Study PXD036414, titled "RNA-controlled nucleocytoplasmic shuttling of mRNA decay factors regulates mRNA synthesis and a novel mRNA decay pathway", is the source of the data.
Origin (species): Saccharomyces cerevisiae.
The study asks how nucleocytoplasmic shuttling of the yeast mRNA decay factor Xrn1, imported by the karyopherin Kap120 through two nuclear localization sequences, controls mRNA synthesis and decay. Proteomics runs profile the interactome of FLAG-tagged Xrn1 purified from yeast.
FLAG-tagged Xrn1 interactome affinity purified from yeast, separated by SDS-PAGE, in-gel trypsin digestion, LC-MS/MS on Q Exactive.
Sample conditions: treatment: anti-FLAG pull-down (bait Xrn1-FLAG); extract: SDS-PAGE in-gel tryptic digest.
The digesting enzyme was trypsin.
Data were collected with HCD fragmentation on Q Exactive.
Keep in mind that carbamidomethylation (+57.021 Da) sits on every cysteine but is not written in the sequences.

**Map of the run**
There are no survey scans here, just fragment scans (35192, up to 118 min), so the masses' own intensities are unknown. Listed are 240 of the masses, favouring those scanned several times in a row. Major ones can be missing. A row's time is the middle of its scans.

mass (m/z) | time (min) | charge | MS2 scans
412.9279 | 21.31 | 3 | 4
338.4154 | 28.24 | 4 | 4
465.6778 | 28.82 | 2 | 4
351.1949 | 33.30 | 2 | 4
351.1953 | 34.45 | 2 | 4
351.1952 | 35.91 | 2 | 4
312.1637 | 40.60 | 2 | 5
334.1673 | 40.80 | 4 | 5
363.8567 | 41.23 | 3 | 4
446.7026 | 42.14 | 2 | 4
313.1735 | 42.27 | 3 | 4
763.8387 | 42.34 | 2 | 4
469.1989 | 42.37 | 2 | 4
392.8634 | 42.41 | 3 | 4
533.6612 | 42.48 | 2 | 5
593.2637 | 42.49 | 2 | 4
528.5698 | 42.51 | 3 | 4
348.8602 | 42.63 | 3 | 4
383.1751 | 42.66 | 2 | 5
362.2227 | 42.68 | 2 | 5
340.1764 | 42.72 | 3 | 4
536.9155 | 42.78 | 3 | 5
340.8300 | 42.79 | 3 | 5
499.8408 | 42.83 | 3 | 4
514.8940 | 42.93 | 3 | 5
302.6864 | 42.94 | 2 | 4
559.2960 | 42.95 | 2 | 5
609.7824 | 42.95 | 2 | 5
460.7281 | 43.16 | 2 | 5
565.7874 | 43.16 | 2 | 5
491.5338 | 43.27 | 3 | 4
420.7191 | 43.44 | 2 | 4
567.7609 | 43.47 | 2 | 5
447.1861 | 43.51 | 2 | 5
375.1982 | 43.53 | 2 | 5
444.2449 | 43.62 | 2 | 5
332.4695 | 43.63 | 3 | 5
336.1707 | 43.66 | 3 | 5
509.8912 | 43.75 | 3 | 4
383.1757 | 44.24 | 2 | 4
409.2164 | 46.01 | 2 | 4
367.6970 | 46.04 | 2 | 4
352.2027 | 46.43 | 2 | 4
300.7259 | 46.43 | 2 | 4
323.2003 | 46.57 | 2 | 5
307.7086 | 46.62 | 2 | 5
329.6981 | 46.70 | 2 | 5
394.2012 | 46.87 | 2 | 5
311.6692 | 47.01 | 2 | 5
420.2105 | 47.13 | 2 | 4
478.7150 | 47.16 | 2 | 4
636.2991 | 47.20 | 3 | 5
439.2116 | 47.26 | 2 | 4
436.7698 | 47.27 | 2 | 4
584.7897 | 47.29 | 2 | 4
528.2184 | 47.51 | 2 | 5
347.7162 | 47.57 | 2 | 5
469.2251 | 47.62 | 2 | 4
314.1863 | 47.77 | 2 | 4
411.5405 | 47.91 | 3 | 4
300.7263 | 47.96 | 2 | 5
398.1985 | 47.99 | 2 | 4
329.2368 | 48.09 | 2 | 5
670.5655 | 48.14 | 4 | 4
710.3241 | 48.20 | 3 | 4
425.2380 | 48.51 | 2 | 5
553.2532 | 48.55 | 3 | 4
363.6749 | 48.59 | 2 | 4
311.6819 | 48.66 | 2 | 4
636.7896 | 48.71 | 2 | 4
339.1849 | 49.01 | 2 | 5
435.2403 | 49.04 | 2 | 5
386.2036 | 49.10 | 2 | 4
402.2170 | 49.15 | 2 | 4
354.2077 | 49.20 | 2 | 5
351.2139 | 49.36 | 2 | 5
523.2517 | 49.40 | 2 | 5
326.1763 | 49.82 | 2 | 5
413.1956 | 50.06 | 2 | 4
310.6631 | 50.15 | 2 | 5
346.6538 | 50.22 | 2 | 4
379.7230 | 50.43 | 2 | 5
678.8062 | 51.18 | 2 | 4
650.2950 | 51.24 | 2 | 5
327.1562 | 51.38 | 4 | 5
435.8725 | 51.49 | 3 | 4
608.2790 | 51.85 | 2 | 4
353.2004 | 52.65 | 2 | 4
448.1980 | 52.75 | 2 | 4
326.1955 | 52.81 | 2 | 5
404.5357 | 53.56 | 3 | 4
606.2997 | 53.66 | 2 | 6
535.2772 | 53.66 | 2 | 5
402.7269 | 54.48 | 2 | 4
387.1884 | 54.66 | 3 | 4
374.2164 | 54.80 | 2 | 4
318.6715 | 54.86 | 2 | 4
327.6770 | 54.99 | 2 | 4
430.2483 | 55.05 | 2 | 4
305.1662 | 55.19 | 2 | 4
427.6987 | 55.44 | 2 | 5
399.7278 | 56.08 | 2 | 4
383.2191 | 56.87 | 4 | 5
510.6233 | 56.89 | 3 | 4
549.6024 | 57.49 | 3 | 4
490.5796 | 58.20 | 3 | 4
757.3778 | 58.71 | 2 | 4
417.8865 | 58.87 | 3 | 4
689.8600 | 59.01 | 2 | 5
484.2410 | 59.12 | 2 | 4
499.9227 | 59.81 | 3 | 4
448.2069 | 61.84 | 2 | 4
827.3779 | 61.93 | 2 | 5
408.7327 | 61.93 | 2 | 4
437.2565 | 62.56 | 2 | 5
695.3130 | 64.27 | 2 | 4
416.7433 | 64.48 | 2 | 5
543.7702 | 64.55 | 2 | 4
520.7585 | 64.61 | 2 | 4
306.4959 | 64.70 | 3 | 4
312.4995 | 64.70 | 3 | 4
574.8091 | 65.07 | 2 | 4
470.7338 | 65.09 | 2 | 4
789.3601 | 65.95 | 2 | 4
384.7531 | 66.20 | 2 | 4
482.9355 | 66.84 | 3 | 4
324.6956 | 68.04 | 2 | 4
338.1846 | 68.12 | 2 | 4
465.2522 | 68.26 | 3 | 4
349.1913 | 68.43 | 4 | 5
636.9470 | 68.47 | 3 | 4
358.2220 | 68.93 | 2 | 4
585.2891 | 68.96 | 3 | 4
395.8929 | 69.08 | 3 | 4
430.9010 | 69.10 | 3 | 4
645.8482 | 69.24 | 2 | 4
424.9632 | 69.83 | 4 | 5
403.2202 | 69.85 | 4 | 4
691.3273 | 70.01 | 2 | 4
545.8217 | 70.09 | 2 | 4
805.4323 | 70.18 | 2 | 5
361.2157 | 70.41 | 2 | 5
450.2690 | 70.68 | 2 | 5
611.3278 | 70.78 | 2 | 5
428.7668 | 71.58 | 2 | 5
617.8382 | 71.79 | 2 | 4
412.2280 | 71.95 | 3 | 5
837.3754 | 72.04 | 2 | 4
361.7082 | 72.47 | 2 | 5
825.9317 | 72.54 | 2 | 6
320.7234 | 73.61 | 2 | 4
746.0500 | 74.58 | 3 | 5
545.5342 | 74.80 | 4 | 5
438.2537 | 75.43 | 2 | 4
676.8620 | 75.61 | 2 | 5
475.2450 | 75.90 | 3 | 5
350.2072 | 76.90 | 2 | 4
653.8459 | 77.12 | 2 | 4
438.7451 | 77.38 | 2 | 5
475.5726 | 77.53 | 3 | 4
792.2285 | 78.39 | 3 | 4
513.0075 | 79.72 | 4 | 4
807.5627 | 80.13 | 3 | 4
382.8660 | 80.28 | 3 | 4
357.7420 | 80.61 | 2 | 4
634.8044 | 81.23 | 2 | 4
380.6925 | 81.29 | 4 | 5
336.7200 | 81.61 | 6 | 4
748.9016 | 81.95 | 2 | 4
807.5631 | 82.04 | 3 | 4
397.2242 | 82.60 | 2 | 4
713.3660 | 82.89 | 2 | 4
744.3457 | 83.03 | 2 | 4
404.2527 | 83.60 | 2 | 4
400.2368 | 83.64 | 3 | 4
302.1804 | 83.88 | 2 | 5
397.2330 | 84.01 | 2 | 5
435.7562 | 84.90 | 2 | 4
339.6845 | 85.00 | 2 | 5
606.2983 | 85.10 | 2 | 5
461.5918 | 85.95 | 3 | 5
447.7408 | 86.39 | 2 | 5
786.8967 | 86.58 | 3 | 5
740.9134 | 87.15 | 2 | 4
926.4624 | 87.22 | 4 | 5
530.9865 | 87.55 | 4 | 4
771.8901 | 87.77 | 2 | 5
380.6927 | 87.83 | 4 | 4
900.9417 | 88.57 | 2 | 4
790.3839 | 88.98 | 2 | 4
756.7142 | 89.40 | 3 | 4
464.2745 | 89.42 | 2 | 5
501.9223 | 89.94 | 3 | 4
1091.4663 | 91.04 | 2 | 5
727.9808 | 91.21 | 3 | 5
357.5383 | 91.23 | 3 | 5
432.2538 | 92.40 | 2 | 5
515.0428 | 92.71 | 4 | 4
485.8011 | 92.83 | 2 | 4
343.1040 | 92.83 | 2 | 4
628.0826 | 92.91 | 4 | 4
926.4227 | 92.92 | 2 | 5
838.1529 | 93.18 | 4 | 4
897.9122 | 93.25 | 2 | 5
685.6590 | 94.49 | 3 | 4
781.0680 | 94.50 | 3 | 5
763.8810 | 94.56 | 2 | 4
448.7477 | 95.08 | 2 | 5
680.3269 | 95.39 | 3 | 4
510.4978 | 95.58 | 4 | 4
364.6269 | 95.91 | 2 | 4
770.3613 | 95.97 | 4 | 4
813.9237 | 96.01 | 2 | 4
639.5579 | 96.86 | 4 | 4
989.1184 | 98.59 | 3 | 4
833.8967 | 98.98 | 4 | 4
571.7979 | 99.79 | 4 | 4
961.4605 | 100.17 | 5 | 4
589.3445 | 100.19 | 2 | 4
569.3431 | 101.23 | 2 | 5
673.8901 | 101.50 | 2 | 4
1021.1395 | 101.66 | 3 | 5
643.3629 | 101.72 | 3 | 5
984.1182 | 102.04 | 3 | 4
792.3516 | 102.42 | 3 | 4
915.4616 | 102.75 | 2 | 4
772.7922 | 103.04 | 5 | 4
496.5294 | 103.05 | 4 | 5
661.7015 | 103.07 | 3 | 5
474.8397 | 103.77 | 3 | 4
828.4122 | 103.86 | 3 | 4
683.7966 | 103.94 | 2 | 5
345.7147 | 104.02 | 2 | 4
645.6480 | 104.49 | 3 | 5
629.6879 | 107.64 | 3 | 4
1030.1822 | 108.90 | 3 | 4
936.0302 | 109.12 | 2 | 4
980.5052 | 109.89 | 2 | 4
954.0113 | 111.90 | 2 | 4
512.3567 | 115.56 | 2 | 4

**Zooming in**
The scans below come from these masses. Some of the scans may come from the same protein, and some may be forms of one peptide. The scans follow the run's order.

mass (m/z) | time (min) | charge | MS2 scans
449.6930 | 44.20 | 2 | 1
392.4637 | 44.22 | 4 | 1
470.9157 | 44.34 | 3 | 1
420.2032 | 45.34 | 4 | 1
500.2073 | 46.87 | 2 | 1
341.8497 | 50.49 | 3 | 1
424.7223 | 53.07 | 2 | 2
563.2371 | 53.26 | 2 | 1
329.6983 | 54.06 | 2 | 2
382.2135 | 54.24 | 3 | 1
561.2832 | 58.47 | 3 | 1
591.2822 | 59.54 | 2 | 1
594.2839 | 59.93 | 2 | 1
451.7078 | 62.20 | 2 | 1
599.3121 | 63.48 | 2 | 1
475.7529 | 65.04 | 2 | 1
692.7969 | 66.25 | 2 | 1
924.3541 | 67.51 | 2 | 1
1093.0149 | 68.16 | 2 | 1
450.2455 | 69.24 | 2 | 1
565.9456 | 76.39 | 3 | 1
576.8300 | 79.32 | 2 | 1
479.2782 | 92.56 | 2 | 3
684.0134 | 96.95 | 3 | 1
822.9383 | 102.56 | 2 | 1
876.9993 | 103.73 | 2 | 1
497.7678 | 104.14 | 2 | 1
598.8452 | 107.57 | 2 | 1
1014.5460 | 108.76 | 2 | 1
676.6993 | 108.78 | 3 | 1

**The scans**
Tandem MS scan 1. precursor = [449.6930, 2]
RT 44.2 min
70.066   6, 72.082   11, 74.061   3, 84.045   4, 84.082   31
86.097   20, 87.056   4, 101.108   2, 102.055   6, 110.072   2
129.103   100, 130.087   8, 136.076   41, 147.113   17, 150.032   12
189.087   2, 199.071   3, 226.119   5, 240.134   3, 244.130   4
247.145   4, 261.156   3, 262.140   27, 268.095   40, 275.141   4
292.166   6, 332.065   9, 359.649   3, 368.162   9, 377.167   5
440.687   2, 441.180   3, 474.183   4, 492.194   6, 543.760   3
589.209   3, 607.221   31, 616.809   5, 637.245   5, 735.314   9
First choice: SEEYQDK
Confidence: very likely, 85%
Peak assignments:
mz,ion
84.045,Imm-E-H2O
84.082,Imm-K-NH3
101.108,Imm-K
102.055,Imm-E
129.103,y1-H2O+
130.087,y1-NH3+
136.076,Imm-Y
147.113,y1+
189.087,a2+
199.071,b2-H2O+
244.130,y2-H2O+
262.140,y2+
440.687,parent-H2O++
441.180,parent-NH3++
637.245,b5+

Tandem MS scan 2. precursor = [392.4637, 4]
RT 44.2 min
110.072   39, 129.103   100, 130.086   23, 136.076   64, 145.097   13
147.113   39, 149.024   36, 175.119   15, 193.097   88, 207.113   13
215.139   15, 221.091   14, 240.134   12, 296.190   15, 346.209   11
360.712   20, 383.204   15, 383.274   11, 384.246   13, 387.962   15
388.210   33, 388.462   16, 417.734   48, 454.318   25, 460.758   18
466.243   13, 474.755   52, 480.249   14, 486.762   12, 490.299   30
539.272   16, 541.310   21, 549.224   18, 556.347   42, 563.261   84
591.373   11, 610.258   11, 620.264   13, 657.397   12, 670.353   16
First choice: RLLAHENNESQKK
Confidence: near certain, 99%
Peak assignments:
mz,ion
110.072,Imm-H
129.103,y1-H2O+
130.086,y1-NH3+
147.113,y1+
296.190,b5++
360.712,b6++
383.274,b3+
387.962,parent-H2O++++
388.210,parent-NH3++++
388.462,parent-NH3++++ iso1
417.734,b7++
454.318,b4+
466.243,b8-NH3++
474.755,b8++
490.299,y4+
539.272,b9++
591.373,b5+

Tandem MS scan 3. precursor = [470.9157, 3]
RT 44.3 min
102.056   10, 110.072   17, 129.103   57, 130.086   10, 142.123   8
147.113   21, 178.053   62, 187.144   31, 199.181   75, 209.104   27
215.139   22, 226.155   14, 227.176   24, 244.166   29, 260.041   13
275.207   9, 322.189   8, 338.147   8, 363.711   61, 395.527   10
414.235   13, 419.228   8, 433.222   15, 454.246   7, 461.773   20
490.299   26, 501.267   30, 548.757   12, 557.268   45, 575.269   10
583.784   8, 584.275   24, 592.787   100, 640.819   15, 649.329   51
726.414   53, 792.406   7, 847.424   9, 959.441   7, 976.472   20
Compared with scan 2, this peptide measures about 156.10 Da lighter. Recurring here: scan 2's y1+ and y4+. Moved by the same mass: that scan's b3+ to 227.176 (b2+ here).
First choice: LLAHENNESQKK
Confidence: near certain, 99%
Peak assignments:
mz,ion
102.056,Imm-E
110.072,Imm-H
129.103,y1-H2O+
130.086,y1-NH3+
147.113,y1+
199.181,a2+
209.104,internal AH
227.176,b2+
275.207,y2+
322.189,internal LAH
338.147,internal AHE
395.527,y10+++
433.222,y11+++
490.299,y4+
548.757,y9-NH3++
557.268,y9++
583.784,y10-H2O++
584.275,y10-NH3++
592.787,y10++
640.819,y11-NH3++
649.329,y11++
792.406,b7+
847.424,y7+
959.441,y8-NH3+
976.472,y8+

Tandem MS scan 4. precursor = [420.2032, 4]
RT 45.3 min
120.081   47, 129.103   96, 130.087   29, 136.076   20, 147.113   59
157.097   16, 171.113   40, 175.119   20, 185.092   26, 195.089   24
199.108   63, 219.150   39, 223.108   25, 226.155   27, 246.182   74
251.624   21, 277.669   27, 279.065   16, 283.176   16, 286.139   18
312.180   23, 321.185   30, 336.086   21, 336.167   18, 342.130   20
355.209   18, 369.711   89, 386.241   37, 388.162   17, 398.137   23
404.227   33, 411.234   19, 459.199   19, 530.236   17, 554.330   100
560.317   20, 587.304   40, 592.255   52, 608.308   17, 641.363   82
First choice: SYHAASQM[Oxidation]AKPEDVK
Confidence: very likely, 90%
Peak assignments:
mz,ion
129.103,y1-H2O+
130.087,y1-NH3+
136.076,Imm-Y
147.113,y1+
223.108,a2+
246.182,y2+
342.130,internal PED
388.162,b3+
459.199,b4+
530.236,b5+
587.304,y5+
Another precursor seems to contribute: TPSPAPAAK/2 at m/z 420.23, with b2+ 199.108, b3+ 286.139, y4+ 386.241, y6+ 554.330, y7+ 641.363

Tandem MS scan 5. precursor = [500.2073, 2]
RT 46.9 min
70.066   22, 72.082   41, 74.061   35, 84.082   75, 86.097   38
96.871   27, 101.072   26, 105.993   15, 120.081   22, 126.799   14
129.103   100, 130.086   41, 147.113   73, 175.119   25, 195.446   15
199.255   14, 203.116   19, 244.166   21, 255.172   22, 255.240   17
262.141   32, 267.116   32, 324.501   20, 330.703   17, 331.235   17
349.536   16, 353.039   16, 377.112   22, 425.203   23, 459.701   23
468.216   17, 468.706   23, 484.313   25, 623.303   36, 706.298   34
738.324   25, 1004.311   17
First choice: M[Oxidation]NDPTYDK
Confidence: near certain, 99%
Peak assignments:
mz,ion
70.066,Imm-P
74.061,Imm-T
84.082,Imm-K-NH3
129.103,y1-H2O+
130.086,y1-NH3+
147.113,y1+
262.141,y2+
377.112,b3+
425.203,y3+
623.303,y5+
738.324,y6+

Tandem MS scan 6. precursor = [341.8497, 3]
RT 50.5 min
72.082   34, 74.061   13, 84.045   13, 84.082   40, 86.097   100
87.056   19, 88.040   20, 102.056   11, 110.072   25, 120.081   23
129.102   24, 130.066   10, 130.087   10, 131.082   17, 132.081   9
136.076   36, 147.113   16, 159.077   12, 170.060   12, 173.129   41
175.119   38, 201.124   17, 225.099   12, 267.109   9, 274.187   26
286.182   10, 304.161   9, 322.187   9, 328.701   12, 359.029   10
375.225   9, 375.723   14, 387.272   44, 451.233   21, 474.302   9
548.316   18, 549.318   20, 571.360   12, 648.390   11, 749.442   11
First choice: NSHNPSLVR
Confidence: near certain, 99%
Peak assignments:
mz,ion
72.082,Imm-V
86.097,Imm-L/I
87.056,a1+
110.072,Imm-H
173.129,internal SL-CO
175.119,y1+
201.124,internal SL
225.099,internal SH
267.109,b5-NH3++
274.187,y2+
286.182,y5++
387.272,y3+
474.302,y4+
571.360,y5+

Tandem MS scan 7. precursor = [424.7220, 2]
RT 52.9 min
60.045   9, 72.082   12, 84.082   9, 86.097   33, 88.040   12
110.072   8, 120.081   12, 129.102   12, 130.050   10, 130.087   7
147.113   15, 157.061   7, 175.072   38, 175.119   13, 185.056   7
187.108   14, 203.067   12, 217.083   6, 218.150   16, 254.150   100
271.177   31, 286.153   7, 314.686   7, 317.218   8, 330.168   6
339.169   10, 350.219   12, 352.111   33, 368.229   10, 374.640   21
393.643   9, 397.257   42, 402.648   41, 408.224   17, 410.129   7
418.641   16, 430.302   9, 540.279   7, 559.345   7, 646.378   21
First choice: DSSELVAK
Confidence: near certain, 99%
Peak assignments:
mz,ion
60.045,Imm-S
72.082,Imm-V
84.082,Imm-K-NH3
86.097,Imm-L/I
88.040,a1+
129.102,y1-H2O+
130.087,y1-NH3+
147.113,y1+
175.072,a2+
185.056,b2-H2O+
203.067,b2+
218.150,y2+
314.686,y6-H2O++
317.218,y3+
330.168,internal SEL
430.302,y4+
559.345,y5+
646.378,y6+

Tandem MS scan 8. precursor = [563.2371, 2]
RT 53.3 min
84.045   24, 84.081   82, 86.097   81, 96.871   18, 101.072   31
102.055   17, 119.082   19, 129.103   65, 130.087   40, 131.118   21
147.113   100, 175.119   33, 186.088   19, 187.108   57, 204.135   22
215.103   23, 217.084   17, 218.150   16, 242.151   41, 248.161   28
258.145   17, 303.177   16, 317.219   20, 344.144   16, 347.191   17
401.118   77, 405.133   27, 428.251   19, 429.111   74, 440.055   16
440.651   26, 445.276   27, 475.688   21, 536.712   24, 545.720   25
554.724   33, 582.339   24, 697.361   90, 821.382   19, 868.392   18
First choice: none found

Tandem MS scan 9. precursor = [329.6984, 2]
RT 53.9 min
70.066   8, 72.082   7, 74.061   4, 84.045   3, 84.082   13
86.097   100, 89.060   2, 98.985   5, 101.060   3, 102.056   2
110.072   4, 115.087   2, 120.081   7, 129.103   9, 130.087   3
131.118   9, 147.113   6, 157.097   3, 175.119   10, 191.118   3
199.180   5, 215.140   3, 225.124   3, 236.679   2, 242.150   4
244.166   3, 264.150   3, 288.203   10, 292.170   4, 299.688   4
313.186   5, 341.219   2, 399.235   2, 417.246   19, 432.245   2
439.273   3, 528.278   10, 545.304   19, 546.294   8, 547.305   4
First choice: IAGGNVK
Confidence: likely, 70%
Peak assignments:
mz,ion
72.082,Imm-V
84.082,Imm-K-NH3
86.097,Imm-L/I
129.103,y1-H2O+
130.087,y1-NH3+
147.113,y1+
242.150,b3+
399.235,y4-H2O+
417.246,y4+
528.278,y6-NH3+
545.304,y6+

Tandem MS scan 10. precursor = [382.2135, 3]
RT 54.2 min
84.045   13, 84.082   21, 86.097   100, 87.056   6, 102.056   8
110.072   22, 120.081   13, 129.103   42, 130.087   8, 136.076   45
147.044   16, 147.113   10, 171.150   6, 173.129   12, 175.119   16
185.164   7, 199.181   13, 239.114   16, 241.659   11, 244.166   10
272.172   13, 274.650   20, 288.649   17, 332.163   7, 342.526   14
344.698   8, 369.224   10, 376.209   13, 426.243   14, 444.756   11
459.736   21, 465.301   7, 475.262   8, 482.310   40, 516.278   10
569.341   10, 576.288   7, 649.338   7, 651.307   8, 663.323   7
First choice: THLSHSPLPR
Confidence: near certain, 99%
Peak assignments:
mz,ion
86.097,Imm-L/I
110.072,Imm-H
175.119,y1+
239.114,b2+
241.659,y4++
272.172,y2+
288.649,b5++
332.163,b6++
344.698,y6-H2O++
376.209,parent-H2O+++
444.756,y8-H2O++
482.310,y4+
569.341,y5+
576.288,b5+
663.323,b6+

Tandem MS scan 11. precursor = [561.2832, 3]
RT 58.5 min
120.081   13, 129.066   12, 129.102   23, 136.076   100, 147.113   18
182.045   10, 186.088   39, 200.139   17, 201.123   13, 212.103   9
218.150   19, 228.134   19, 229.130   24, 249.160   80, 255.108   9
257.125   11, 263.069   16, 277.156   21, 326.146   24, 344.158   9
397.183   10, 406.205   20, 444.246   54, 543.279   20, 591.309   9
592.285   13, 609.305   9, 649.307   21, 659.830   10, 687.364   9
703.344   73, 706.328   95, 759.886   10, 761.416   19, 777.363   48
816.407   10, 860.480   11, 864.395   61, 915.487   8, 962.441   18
First choice: YLSTSSGAVEKDPEAK
Confidence: near certain, 99%
Peak assignments:
mz,ion
129.102,y1-H2O+
136.076,Imm-Y
147.113,y1+
200.139,y2-H2O+
201.123,y2-NH3+
218.150,y2+
228.134,internal GAV
249.160,a2+
277.156,b2+
444.246,y4+
609.305,y12++
659.830,y13++
687.364,y6+
703.344,y14++
759.886,y15++
816.407,y7+
915.487,y8+
Another precursor seems to contribute: AGGASAGGWGSSR/2 at m/z 560.76, with b2+ 129.066, b3+ 186.088, b4+ 257.125, b5+ 344.158, y4+ 406.205, y5+ 592.285, y6+ 649.307, y7+ 706.328, y8+ 777.363, y9+ 864.395

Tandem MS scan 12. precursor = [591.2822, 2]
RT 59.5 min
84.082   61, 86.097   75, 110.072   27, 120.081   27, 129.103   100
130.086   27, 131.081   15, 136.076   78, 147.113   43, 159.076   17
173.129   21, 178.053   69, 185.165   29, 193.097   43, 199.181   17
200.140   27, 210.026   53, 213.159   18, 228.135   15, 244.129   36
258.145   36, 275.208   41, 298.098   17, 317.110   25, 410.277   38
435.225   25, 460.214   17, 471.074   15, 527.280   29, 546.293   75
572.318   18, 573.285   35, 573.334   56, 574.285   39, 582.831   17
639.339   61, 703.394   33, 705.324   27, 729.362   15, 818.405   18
First choice: unknown

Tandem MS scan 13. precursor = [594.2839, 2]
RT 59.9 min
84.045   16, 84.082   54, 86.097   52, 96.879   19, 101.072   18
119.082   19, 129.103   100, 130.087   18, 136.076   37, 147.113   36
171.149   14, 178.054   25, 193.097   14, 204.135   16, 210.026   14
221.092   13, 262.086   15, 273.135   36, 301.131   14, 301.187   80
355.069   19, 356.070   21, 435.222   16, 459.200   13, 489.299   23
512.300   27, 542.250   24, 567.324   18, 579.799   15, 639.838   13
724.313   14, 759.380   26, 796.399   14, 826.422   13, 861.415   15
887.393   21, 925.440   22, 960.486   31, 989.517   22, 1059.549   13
First choice: NWQHSAYPGK
Confidence: near certain, 99%
Peak assignments:
mz,ion
84.045,Imm-Q-NH3
84.082,Imm-K-NH3
101.072,Imm-Q
129.103,y1-H2O+
130.087,y1-NH3+
136.076,Imm-Y
147.113,y1+
204.135,y2+
273.135,a2+
301.131,b2+
301.187,y3+
435.222,y8-H2O++
459.200,internal HSAY
724.313,b6+
759.380,y7+
887.393,b7+

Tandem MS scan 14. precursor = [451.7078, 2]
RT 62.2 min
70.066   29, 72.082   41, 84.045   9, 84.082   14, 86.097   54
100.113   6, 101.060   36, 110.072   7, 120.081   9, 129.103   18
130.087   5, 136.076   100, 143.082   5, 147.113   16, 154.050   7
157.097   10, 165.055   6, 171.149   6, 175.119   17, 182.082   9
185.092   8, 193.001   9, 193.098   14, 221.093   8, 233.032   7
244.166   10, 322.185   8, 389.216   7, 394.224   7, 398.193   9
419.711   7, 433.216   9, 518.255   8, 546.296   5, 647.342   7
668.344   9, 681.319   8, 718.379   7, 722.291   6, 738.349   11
First choice: YGYEVDR at M+1
Confidence: very likely, 85%
Not ruled out: SM[Oxidation]FYNPK - long shot, 10%
Peak assignments (first sequence):
mz,ion
72.082,Imm-V
84.045,Imm-E-H2O
136.076,Imm-Y
175.119,y1+
193.098,a2+
221.093,b2+
389.216,y3+
518.255,y4+
681.319,y5+
738.349,y6+

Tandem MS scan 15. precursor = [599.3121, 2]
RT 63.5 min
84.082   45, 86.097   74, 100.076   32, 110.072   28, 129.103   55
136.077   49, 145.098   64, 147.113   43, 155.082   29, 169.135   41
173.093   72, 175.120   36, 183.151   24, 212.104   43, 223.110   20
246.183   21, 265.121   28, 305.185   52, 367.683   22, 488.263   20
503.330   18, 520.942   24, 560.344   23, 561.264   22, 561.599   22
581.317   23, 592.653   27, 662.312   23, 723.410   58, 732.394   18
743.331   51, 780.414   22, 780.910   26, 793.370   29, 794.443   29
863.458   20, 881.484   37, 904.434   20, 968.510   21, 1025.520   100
First choice: ATGSSAYTNVVK
Confidence: near certain, 99%
Peak assignments:
mz,ion
84.082,Imm-K-NH3
129.103,y1-H2O+
136.077,Imm-Y
145.098,a2+
147.113,y1+
155.082,b2-H2O+
173.093,b2+
212.104,b3-H2O+
246.183,y2+
265.121,internal YT
560.344,y5+
723.410,y6+
794.443,y7+
863.458,y8-H2O+
881.484,y8+
968.510,y9+
1025.520,y10+

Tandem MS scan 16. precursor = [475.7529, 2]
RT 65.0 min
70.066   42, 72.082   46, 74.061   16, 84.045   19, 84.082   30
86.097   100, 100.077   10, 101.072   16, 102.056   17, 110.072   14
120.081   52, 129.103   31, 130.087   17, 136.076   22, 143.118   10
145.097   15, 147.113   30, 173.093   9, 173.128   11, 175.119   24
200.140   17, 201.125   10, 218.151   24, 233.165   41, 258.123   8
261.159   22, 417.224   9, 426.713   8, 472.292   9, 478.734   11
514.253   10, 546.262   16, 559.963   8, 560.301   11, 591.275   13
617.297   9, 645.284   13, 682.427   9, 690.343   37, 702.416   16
First choice: FLVNESGGK
Confidence: very likely, 95%
Peak assignments:
mz,ion
72.082,Imm-V
84.045,Imm-E-H2O
84.082,Imm-K-NH3
86.097,Imm-L/I
102.056,Imm-E
120.081,Imm-F
129.103,y1-H2O+
130.087,y1-NH3+
147.113,y1+
233.165,a2+
261.159,b2+
591.275,y6+
690.343,b6+

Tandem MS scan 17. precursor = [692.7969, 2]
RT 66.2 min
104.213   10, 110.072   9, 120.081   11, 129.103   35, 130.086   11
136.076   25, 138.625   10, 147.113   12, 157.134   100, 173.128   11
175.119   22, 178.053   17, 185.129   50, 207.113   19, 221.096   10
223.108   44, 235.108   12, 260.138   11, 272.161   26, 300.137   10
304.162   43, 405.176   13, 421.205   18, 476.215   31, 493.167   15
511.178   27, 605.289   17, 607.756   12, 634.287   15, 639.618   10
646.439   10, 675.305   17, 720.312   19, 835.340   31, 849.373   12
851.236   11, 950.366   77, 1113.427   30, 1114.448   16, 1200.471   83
First choice: ALSYDDDSVDER
Confidence: near certain, 99%
Peak assignments:
mz,ion
136.076,Imm-Y
157.134,a2+
175.119,y1+
185.129,b2+
272.161,b3+
304.162,y2+
605.289,y5+
720.312,y6+
835.340,y7+
950.366,y8+
1113.427,y9+
1200.471,y10+

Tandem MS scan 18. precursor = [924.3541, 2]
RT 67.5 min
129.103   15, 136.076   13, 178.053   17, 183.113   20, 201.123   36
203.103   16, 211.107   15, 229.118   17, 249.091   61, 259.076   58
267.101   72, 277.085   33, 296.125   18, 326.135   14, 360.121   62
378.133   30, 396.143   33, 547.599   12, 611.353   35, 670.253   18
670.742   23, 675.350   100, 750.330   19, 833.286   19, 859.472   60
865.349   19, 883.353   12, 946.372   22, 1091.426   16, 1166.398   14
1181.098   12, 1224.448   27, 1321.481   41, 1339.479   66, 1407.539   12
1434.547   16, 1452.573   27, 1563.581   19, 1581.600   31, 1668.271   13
First choice: EVDYKDDEDDDIEM[Oxidation]T
Confidence: near certain, 99%
Peak assignments:
mz,ion
136.076,Imm-Y
201.123,a2+
203.103,y2-CH4SO+
211.107,b2-H2O+
229.118,b2+
249.091,y2-H2O+
259.076,internal EM[Oxidation]-H2O
267.101,y2+
277.085,internal EM[Oxidation]
326.135,b3-H2O+
378.133,y3-H2O+
396.143,y3+
670.253,b11++
750.330,b6+
865.349,b7+
1091.426,b9-H2O+
1224.448,b10+
1321.481,b11-H2O+
1339.479,b11+
1434.547,b12-H2O+
1452.573,b12+
1563.581,b13-H2O+
1581.600,b13+

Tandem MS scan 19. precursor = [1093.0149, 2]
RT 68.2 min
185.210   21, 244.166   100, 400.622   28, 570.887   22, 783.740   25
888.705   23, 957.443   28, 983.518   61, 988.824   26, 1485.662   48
First choice: LVEDEIDEEEGPQKEEAPK at M+1
Confidence: toss-up, 60%
Peak assignments:
mz,ion
244.166,y2+
983.518,y9+
1485.662,y13+

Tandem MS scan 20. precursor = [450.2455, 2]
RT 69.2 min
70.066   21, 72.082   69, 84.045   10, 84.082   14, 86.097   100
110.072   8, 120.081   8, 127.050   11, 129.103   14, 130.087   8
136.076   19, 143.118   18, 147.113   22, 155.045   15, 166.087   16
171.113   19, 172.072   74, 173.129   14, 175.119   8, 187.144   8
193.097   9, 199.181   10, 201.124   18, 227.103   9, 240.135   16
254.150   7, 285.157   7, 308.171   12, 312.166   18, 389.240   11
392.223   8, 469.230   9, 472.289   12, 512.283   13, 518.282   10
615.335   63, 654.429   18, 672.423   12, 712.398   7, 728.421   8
First choice: GNLPELEK
Confidence: near certain, 99%
Peak assignments:
mz,ion
70.066,Imm-P
84.045,Imm-E-H2O
84.082,Imm-K-NH3
86.097,Imm-L/I
129.103,y1-H2O+
130.087,y1-NH3+
147.113,y1+
155.045,b2-NH3+
172.072,b2+
227.103,internal PE
285.157,b3+
308.171,y5++
389.240,y3+
469.230,internal PELE
518.282,y4+
615.335,y5+
728.421,y6+

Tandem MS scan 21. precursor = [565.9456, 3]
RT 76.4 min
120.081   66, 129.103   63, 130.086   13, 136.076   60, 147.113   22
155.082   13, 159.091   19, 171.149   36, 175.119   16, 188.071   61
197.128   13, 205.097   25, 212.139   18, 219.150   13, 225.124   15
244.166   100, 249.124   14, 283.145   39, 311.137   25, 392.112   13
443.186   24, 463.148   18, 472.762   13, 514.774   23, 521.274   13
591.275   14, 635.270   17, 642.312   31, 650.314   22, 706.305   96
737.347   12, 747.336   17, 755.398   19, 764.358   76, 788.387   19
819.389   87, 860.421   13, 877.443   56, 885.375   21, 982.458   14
First choice: KYTGAENLLAM[Oxidation]EDPK
Confidence: near certain, 99%
Peak assignments:
mz,ion
129.103,y1-H2O+
130.086,y1-NH3+
136.076,Imm-Y
147.113,y1+
244.166,y2+
392.112,internal M[Oxidation]ED
463.148,internal AM[Oxidation]ED
521.274,b5+
635.270,y5+
642.312,y6-CH4SO+
650.314,b6+
706.305,y6+
747.336,b7-NH3+
755.398,y7-CH4SO+
764.358,b7+
819.389,y7+
860.421,b8-NH3+
877.443,b8+

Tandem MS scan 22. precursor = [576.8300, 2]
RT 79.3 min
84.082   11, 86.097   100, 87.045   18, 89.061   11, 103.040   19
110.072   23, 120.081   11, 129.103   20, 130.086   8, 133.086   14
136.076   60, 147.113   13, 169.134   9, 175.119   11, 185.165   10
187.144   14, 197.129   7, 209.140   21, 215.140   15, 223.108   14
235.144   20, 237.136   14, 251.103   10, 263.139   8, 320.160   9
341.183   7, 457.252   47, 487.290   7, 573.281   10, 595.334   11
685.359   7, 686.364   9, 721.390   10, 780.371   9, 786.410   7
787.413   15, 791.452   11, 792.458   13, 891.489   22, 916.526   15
First choice: HVFNAPNILK
Confidence: very likely, 90%
Peak assignments:
mz,ion
84.082,Imm-K-NH3
86.097,Imm-L/I
110.072,Imm-H
120.081,Imm-F
129.103,y1-H2O+
130.086,y1-NH3+
147.113,y1+
209.140,a2+
237.136,b2+
780.371,b7+
916.526,y8+

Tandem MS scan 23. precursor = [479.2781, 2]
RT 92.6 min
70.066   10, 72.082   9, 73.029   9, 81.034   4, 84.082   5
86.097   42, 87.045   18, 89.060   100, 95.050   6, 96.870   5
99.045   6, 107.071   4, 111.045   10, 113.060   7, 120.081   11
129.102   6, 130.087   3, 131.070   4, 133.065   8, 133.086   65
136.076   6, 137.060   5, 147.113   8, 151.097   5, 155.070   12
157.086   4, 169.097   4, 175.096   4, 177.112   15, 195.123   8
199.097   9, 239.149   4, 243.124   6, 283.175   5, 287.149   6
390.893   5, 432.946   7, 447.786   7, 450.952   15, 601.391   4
First choice: no reliable match

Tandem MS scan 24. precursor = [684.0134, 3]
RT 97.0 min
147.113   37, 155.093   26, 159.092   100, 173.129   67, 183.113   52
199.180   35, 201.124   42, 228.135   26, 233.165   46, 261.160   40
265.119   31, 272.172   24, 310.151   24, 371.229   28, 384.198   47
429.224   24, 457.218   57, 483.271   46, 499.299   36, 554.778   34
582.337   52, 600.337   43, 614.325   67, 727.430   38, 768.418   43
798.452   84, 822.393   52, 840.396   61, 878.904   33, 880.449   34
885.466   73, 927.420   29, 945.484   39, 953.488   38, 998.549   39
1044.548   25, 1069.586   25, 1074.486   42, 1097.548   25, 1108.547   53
First choice: no reliable match

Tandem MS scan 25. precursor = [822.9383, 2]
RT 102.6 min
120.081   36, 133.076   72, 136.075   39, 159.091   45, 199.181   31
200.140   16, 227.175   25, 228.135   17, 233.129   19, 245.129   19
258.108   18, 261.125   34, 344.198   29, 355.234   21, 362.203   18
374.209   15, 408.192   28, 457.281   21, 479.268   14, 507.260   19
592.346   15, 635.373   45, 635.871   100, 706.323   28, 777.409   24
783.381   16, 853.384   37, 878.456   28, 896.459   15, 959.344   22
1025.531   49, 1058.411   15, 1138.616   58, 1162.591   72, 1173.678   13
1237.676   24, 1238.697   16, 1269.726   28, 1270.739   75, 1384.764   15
First choice: YPFVLFTTSQVTNK
Confidence: near certain, 99%
Peak assignments:
mz,ion
120.081,Imm-F
136.075,Imm-Y
233.129,a2+
261.125,b2+
344.198,y3-H2O+
362.203,y3+
408.192,b3+
457.281,internal PFVL
479.268,a4+
507.260,b4+
777.409,y7+
878.456,y8+
1025.531,y9+
1138.616,y10+
1237.676,y11+
1384.764,y12+

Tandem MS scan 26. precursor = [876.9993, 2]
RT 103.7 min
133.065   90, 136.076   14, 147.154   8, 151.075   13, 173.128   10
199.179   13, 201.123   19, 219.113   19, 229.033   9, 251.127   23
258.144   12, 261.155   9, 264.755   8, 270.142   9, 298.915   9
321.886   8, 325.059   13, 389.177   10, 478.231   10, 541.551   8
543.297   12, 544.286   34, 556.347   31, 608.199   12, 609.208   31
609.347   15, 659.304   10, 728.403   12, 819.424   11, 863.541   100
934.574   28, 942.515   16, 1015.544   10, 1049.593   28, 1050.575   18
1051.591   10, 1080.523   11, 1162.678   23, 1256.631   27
First choice: AFLSTALDAPPLPALQK
Confidence: very likely, 90%
Peak assignments:
mz,ion
219.113,b2+
258.144,y2-NH3+
556.347,y5+
819.424,b8+
863.541,y8+
934.574,y9+
1049.593,y10+
1162.678,y11+

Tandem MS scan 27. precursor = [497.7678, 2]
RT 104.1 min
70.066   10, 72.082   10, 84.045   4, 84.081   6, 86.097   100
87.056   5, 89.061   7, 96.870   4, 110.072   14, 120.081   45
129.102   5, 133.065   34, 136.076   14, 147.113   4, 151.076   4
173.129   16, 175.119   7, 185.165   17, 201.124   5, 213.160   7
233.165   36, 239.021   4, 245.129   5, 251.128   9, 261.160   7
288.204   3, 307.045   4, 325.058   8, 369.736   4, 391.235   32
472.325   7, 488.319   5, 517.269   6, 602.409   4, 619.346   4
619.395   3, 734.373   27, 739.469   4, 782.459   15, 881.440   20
First choice: LFDLDPFK
Confidence: near certain, 99%
Peak assignments:
mz,ion
70.066,Imm-P
84.081,Imm-K-NH3
86.097,Imm-L/I
120.081,Imm-F
129.102,y1-H2O+
147.113,y1+
233.165,a2+
245.129,internal PF
261.160,b2+
391.235,y3+
619.346,y5+
734.373,y6+
881.440,y7+

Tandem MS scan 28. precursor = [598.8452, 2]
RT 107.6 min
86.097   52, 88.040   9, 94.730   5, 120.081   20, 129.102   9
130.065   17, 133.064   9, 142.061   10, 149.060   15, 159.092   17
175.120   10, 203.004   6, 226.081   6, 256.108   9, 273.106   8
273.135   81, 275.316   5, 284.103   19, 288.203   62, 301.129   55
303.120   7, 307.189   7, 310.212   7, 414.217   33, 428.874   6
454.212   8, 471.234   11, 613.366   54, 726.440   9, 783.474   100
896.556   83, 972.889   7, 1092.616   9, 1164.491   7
First choice: NWLGLPIDIR
Confidence: near certain, 99%
Peak assignments:
mz,ion
86.097,Imm-L/I
88.040,Imm-D
159.092,Imm-W
175.120,y1+
273.135,a2+
284.103,b2-NH3+
288.203,y2+
301.129,b2+
307.189,y5++
414.217,b3+
454.212,b4-NH3+
471.234,b4+
613.366,y5+
783.474,y7+
896.556,y8+

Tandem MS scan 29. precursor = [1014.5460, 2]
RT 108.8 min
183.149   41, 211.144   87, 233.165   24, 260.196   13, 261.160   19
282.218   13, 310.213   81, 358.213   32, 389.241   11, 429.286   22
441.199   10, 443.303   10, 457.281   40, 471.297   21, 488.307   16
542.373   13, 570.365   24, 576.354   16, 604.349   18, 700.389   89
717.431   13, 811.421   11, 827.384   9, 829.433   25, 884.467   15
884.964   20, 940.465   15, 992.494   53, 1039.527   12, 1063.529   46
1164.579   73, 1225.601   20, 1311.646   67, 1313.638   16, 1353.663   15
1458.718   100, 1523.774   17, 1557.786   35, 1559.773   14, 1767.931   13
First choice: FLPLVFFTAYEPDVELK
Confidence: near certain, 99%
Peak assignments:
mz,ion
183.149,internal LP-CO
211.144,internal LP
233.165,a2+
260.196,y2+
261.160,b2+
310.213,internal PLV
358.213,b3+
389.241,y3+
441.199,internal EPDV
443.303,a4+
457.281,internal PLVF
471.297,b4+
488.307,y4+
542.373,a5+
570.365,b5+
604.349,internal PLVFF
700.389,y6+
717.431,b6+
811.421,y7-H2O+
829.433,y7+
884.467,y15++
884.964,y15++ iso1
992.494,y8+
1063.529,y9+
1164.579,y10+
1311.646,y11+
1458.718,y12+
1557.786,y13+
1767.931,y15+

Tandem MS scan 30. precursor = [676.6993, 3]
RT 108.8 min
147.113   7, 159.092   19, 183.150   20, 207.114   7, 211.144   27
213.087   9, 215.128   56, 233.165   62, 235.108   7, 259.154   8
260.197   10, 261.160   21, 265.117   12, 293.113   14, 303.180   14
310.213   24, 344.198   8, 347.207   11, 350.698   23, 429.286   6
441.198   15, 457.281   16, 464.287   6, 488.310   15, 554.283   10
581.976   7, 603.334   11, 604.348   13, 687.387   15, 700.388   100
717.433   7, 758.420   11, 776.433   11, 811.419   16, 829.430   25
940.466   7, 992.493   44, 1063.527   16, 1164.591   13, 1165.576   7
Same neutral mass as scan 29, in a different charge state and at about the same time. Shared peaks include that scan's b2+, b6+, y2+, y4+, y6+, y7+, y8+ and y9+.
First choice: FLPLVFFTAYEPDVELK
Confidence: near certain, 99%
Peak assignments:
mz,ion
147.113,y1+
183.150,internal LP-CO
207.114,internal AY-CO
211.144,internal LP
213.087,internal PD
233.165,a2+
235.108,internal AY
260.197,y2+
261.160,b2+
265.117,internal YE-CO
293.113,internal YE
310.213,internal PLV
350.698,y6++
441.198,internal EPDV
457.281,internal PLVF
488.310,y4+
554.283,internal PDVEL
603.334,y5+
604.348,internal PLVFF
700.388,y6+
717.433,b6+
811.419,y7-H2O+
829.430,y7+
992.493,y8+
1063.527,y9+

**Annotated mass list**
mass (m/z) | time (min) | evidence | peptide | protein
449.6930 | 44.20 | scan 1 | SEEYQDK | YLR419W
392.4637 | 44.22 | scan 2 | RLLAHENNESQKK | PDS5
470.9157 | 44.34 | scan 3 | LLAHENNESQKK | PDS5
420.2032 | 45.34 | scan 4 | SYHAASQM[Oxidation]AKPEDVK | TCP1
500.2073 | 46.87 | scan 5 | M[Oxidation]NDPTYDK | YLR419W
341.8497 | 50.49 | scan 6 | NSHNPSLVR | YLR419W
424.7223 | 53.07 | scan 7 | DSSELVAK | TCP1
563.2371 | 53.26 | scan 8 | unknown | -
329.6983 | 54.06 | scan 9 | IAGGNVK (uncertain) | TCP1, if the peptide is right
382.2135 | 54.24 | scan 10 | THLSHSPLPR | ROD1
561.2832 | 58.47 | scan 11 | YLSTSSGAVEKDPEAK | YLR419W
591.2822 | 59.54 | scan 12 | unknown | -
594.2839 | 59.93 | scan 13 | NWQHSAYPGK | PDS5
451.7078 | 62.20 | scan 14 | YGYEVDR at M+1 | -
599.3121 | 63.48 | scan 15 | ATGSSAYTNVVK | MPH1
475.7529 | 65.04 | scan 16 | FLVNESGGK | MPH1
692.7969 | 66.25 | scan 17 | ALSYDDDSVDER | YLR419W
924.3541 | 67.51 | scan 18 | EVDYKDDEDDDIEM[Oxidation]T | PDS5
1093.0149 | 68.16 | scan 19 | LVEDEIDEEEGPQKEEAPK at M+1 (uncertain) | PDS5, if the peptide is right
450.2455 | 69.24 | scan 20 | GNLPELEK | RNA1
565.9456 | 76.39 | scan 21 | KYTGAENLLAM[Oxidation]EDPK | MAP2
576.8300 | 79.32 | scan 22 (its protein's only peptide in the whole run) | HVFNAPNILK | HAL5 (rests on one peptide)
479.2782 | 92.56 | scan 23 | unknown | -
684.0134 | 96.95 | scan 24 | unknown | -
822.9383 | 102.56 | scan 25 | YPFVLFTTSQVTNK | YLR419W
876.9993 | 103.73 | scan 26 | AFLSTALDAPPLPALQK | YLR419W
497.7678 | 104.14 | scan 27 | LFDLDPFK | YLR419W
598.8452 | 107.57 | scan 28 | NWLGLPIDIR | STT3
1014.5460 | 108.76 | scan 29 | FLPLVFFTAYEPDVELK | PDS5
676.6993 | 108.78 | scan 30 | FLPLVFFTAYEPDVELK | PDS5

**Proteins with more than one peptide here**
- Scans 1, 5, 6, 11, 17, 25, 26 and 27: 8 peptides of Putative ATP-dependent RNA helicase YLR419W (YLR419W, Q06698). These scans cover residues 112-119, 186-193, 249-257, 809-820, 1026-1042, 1227-1242, 1250-1256 and 1324-1337 of its 1435 residues.
- Scans 2, 3, 13, 18, 29 and 30: 5 peptides of Sister chromatid cohesion protein PDS5 (PDS5, Q04264). These scans cover residues 977-993, 1130-1139, 1197-1209 and 1263-1277 of its 1277 residues. Scan 19 may belong here too.
- Scans 4 and 7: 2 peptides of T-complex protein 1 subunit alpha (TCP1, P12612). These scans cover residues 469-476 and 479-493 of its 559 residues. Scan 9 may belong here too.
- Scans 15 and 16: 2 peptides of ATP-dependent DNA helicase MPH1 (MPH1, P40562). These scans cover residues 214-225 and 741-749 of its 993 residues.